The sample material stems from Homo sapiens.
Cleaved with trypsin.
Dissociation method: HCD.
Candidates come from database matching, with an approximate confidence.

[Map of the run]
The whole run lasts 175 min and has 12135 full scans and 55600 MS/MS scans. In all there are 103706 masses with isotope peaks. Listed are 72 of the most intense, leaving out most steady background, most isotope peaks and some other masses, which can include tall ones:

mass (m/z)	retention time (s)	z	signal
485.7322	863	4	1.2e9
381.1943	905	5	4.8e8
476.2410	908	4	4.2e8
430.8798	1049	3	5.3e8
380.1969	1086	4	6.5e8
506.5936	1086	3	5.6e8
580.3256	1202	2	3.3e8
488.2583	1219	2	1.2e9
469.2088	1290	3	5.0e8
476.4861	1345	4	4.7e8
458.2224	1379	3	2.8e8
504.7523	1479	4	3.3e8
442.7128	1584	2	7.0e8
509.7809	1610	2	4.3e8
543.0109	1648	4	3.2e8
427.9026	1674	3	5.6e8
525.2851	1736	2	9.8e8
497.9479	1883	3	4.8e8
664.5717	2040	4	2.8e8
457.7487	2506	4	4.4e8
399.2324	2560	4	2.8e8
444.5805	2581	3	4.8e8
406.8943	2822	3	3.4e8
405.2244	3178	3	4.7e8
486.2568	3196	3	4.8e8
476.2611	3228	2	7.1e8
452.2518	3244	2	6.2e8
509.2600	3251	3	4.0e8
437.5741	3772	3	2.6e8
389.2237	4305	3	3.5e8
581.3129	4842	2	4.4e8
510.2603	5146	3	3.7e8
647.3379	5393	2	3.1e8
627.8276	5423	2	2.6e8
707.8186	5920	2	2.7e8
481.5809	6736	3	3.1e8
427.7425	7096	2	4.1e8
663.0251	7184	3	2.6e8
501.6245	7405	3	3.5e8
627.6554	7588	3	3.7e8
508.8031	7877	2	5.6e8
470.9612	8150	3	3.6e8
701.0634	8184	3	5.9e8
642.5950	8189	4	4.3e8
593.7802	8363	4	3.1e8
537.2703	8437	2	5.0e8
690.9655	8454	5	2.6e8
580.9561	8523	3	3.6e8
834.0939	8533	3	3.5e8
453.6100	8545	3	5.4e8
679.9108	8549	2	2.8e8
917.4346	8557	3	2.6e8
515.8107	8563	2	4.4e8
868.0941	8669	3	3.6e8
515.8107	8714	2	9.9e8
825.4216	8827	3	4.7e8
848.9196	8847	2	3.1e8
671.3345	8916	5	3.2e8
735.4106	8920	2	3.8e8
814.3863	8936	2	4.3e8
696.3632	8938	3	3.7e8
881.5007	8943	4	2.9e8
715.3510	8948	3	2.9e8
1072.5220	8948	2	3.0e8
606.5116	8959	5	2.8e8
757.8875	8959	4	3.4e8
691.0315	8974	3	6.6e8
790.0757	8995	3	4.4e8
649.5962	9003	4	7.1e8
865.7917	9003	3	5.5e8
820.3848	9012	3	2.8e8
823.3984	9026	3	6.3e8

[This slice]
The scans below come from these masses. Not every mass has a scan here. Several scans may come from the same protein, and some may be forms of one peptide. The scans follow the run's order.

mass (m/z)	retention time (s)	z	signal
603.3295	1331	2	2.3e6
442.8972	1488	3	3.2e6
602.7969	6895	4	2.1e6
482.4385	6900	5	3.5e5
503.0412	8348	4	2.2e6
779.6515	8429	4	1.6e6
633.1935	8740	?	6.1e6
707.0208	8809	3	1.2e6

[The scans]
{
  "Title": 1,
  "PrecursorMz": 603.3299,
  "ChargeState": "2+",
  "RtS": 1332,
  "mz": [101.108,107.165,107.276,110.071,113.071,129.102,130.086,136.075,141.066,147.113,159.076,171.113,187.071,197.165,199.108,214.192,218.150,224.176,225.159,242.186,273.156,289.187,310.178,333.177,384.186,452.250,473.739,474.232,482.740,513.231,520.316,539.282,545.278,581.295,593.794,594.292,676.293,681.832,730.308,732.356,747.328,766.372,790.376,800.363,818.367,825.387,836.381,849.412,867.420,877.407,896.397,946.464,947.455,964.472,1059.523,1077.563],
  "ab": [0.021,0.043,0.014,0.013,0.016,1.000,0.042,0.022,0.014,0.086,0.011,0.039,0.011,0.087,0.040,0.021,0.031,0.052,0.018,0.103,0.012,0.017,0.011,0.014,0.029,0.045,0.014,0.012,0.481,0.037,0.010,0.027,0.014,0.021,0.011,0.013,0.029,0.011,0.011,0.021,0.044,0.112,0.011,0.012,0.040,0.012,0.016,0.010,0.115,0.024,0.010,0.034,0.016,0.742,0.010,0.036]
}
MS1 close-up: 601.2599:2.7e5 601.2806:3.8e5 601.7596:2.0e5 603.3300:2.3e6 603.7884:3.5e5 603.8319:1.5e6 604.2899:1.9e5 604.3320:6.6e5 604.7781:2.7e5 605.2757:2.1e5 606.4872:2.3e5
Ions assigned: 147.113 (y1 +K), 218.150 (y2 +A), 289.187 (y3 +A), 452.250 (y4 +Y), 581.295 (y5 +E), 766.372 (y7 +GQ), 867.420 (y8 +T), 964.472 (y9 +P), 482.740 (y9++), 1077.563 (y10 +I), 539.282 (y10++), 242.186 (b2 +KI), 129.102 (y1-H2O), 130.086 (y1-NH3), 849.412 (y8-H2O), 946.464 (y9-H2O), 947.455 (y9-NH3), 473.739 (y9-H2O++), 224.176 (b2-H2O), 225.159 (b2-NH3), 101.108 (a1), 214.192 (a2), 141.066 (internal TG-H2O), 159.076 (internal TG), 171.113 (internal PT-CO), 199.108 (internal PT), 384.186 (internal PTGQ), 513.231 (internal PTGQE), 676.293 (internal PTGQEY), 136.075 (Imm-Y)
Top hit: KIPTGQEYAAK
Confidence: very strong

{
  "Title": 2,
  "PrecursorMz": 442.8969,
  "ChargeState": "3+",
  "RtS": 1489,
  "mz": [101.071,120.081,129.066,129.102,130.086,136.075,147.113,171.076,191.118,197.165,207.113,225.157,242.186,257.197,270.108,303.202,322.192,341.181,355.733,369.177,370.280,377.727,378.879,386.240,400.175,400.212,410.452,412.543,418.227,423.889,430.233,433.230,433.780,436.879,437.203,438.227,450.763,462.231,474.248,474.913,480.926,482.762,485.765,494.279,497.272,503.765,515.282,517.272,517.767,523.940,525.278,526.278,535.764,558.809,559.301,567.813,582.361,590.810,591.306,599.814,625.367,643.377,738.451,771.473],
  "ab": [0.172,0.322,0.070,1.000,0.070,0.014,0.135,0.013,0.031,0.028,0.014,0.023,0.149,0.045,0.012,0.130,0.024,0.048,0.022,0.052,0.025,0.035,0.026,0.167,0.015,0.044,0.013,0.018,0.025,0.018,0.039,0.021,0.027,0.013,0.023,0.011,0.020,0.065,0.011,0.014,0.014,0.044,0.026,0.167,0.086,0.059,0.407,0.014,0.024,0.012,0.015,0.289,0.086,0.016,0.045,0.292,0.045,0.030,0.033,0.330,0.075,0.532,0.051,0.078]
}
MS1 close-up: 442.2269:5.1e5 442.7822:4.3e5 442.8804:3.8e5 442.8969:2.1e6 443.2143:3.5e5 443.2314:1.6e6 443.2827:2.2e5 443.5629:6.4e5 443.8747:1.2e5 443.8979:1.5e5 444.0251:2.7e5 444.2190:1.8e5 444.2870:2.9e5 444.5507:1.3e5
Ions assigned: 147.113 (y1 +K), 433.230 (y6++), 482.762 (y7++ +V), 526.278 (y8++ +S), 599.814 (y9++ +F), 400.212 (y9+++), 423.889 (y10+++ +A), 129.066 (b2 +GA), 462.231 (b5 +FSV), 517.272 (b9++), 129.102 (y1-H2O), 130.086 (y1-NH3), 450.763 (y7-CH4SO++), 474.248 (y7-NH3++), 494.279 (y8-CH4SO++), 517.767 (y8-NH3++), 567.813 (y9-CH4SO++), 590.810 (y9-H2O++), 101.071 (a2), 120.081 (Imm-F), 591.306 (y9-H2O++ isotope)
Top hit: GAFSVVRRC(+57.02)M(+15.99)K
Confidence: very strong

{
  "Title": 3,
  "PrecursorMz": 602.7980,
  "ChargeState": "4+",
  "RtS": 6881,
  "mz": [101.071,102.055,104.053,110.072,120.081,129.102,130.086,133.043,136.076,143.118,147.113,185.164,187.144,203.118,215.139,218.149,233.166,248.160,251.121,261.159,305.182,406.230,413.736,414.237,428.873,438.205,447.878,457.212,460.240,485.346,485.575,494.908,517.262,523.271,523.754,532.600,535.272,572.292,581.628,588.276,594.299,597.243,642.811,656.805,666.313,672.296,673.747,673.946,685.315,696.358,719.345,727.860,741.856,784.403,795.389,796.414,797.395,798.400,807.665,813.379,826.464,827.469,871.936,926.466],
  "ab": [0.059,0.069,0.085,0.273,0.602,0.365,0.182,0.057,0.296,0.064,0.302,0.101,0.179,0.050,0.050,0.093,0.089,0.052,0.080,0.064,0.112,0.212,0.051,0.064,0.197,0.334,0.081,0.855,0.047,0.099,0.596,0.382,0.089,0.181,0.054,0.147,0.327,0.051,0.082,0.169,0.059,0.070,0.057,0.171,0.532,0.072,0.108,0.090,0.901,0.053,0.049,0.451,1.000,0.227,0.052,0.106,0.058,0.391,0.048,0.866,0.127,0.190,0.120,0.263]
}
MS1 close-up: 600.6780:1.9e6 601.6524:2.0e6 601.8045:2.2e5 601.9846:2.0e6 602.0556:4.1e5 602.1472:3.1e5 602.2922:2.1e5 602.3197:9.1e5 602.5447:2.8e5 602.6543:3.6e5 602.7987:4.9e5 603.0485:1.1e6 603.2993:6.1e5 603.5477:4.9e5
Ions assigned: 147.113 (y1 +K), 218.149 (y2 +A), 305.182 (y3 +S), 406.230 (y4 +T), 535.272 (y5 +E), 666.313 (y6 +M), 813.379 (y7 +F), 926.466 (y8 +I), 672.296 (b6), 523.754 (b9++ +FAR), 588.276 (b10++ +E), 656.805 (b11++ +H), 438.205 (b11+++), 685.315 (b12++ +G), 457.212 (b12+++), 741.856 (b13++ +L), 494.908 (b13+++), 798.400 (b14++ +I), 532.600 (b14+++), 871.936 (b15++ +F), 581.628 (b15+++), 129.102 (y1-H2O), 130.086 (y1-NH3), 517.262 (y5-H2O), 233.166 (internal IF-CO), 261.159 (internal IF), 102.055 (Imm-E), 104.053 (Imm-M), 110.072 (Imm-H), 120.081 (Imm-F)
Top hit: REEGEAFAREHGLIFMETSAK
Confidence: very strong

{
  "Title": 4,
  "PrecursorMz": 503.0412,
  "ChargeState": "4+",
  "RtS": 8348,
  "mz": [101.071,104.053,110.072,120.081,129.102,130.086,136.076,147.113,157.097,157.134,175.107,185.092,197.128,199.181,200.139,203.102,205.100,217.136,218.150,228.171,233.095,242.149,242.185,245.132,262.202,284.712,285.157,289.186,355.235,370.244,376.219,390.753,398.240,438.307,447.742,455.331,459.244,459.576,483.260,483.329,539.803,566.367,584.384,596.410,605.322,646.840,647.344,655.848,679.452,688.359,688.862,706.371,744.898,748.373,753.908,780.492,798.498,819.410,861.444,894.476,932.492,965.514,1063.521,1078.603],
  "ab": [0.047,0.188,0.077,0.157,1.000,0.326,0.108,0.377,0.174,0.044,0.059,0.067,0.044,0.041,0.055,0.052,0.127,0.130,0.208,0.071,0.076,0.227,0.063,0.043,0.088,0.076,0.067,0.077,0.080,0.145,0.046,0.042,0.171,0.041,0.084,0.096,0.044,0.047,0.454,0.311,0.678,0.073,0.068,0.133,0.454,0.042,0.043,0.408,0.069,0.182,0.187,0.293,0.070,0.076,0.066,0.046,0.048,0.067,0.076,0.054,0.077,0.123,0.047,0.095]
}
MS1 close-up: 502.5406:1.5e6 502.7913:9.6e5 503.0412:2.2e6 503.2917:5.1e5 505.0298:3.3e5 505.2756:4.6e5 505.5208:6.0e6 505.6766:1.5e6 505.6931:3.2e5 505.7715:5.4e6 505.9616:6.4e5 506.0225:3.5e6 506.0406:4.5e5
Ions assigned: 147.113 (y1 +K), 218.150 (y2 +A), 289.186 (y3 +A), 376.219 (y4 +S), 894.476 (y8), 447.742 (y8++), 965.514 (y9 +A), 483.260 (y9++), 1078.603 (y10 +L), 539.803 (y10++), 605.322 (y11++ +M), 655.848 (y12++ +T), 706.371 (y13++ +T), 242.185 (b2 +LK), 370.244 (b4 +GA), 483.329 (b5 +I), 596.410 (b6 +L), 129.102 (y1-H2O), 130.086 (y1-NH3), 200.139 (y2-H2O), 646.840 (y12-H2O++), 753.908 (y14-H2O++), 679.452 (b7-H2O), 780.492 (b8-H2O), 390.753 (b8-H2O++), 455.331 (a5), 175.107 (internal TT-CO), 185.092 (internal TT-H2O), 203.102 (internal TT), 205.100 (internal TM-CO), 217.136 (internal ML-CO), 233.095 (internal TM), 242.149 (internal GAI), 245.132 (internal ML), 355.235 (internal GAIL), 104.053 (Imm-M), 120.081 (Imm-F), 647.344 (y12-H2O++ isotope)
Top hit: LKGAILTTMLATRNFSAAK at M+2
Confidence: very strong

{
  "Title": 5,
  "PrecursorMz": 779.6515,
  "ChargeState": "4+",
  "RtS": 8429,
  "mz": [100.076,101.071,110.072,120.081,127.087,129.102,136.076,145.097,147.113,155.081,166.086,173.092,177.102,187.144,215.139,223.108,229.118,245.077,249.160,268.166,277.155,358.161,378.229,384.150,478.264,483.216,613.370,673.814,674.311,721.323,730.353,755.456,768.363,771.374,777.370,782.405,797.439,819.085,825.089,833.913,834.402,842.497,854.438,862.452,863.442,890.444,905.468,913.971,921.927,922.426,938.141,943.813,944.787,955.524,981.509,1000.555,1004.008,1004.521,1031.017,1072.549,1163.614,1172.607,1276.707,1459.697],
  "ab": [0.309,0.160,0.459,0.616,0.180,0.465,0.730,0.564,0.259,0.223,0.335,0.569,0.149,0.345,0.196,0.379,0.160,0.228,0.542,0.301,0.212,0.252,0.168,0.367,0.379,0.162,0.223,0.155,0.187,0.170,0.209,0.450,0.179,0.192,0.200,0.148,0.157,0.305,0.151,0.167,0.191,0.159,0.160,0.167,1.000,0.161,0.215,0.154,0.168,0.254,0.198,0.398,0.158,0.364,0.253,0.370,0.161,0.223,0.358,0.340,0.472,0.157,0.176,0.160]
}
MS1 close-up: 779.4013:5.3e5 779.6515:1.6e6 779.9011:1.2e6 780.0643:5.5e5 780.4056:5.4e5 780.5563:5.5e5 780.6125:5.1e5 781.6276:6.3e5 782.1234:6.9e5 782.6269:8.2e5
Ions assigned: 147.113 (y1 +K), 755.456 (y6), 378.229 (y6++), 842.497 (y7 +S), 1000.555 (y9 +GT), 1163.614 (y10 +Y), 1276.707 (y11 +L), 1004.008 (y17++), 1072.549 (y18++ +H), 1172.607 (y20++ +TV), 862.452 (y22+++ +IQ), 905.468 (y23+++ +E), 943.813 (y24+++ +D), 981.509 (y25+++ +L), 173.092 (b2 +AT), 129.102 (y1-H2O), 155.081 (b2-H2O), 268.166 (b3-H2O), 854.438 (b8-H2O), 145.097 (a2), 358.161 (internal LDE), 101.071 (Imm-Q), 110.072 (Imm-H), 136.076 (Imm-Y)
Top hit: ATLDEIQTVHSEYHTLLYGTSPLNRQK at M+1
Confidence: very strong

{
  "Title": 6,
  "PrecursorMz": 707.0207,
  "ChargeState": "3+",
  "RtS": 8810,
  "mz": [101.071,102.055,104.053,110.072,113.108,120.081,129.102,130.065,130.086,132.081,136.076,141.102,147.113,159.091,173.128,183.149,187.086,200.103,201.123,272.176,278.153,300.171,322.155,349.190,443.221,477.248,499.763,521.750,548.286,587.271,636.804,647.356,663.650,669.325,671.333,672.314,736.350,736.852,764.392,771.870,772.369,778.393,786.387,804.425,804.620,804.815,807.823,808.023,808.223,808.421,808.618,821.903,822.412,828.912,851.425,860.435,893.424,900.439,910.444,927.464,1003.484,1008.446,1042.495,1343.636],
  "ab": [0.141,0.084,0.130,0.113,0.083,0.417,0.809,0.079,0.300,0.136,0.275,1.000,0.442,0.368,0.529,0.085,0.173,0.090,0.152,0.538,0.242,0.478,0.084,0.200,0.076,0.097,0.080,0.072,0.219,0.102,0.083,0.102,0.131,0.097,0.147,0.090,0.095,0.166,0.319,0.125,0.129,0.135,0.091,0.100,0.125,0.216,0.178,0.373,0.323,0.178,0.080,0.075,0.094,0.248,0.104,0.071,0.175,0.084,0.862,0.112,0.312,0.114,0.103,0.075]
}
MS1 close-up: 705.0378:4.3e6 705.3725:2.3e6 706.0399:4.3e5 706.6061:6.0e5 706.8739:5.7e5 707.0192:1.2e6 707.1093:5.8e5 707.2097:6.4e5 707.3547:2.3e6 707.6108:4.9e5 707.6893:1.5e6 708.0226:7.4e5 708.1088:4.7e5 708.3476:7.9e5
Ions assigned: 147.113 (y1 +K), 278.153 (y2 +M), 349.190 (y3 +A), 477.248 (y4 +Q), 548.286 (y5 +A), 647.356 (y6 +V), 778.393 (y7 +M), 893.424 (y8 +D), 1008.446 (y9 +D), 764.392 (y13++), 828.912 (y14++ +E), 910.444 (y15++ +Y), 1003.484 (y16++ +W), 669.325 (y16+++), 300.171 (b2 +IW), 443.221 (b6++), 499.763 (b7++ +L), 671.333 (b10++ +IDD), 736.852 (b11++ +M), 786.387 (b12++ +V), 821.903 (b13++ +A), 129.102 (y1-H2O), 130.086 (y1-NH3), 272.176 (a2), 200.103 (internal AQ), 101.071 (Imm-Q), 102.055 (Imm-E), 104.053 (Imm-M), 110.072 (Imm-H), 136.076 (Imm-Y), 159.091 (Imm-W), 822.412 (b13++ isotope)
Top hit: IWYEHRLIDDMVAQAMK
Confidence: very strong

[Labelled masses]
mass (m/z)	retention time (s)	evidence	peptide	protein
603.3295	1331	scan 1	KIPTGQEYAAK	CAMK2D
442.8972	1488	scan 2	GAFSVVRRC(+57.02)M(+15.99)K	CAMK2D
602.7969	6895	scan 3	REEGEAFAREHGLIFMETSAK	RAB2B
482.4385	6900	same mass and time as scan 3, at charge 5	REEGEAFAREHGLIFMETSAK	RAB2B
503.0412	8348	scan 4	LKGAILTTMLATRNFSAAK at M+2	CAMK2D (or a close relative)
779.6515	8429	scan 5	ATLDEIQTVHSEYHTLLYGTSPLNRQK at M+1	HDAC5
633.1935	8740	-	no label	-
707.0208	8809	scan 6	IWYEHRLIDDMVAQAMK	IDH1

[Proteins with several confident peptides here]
- Scans 1, 2 and 4: 3 peptides of Calcium/calmodulin-dependent protein kinase type II subunit delta (CAMK2D, Q13557). These scans cover residues 23-43 and 300-318 of its 499 residues. 1 of the peptides could also come from a close relative.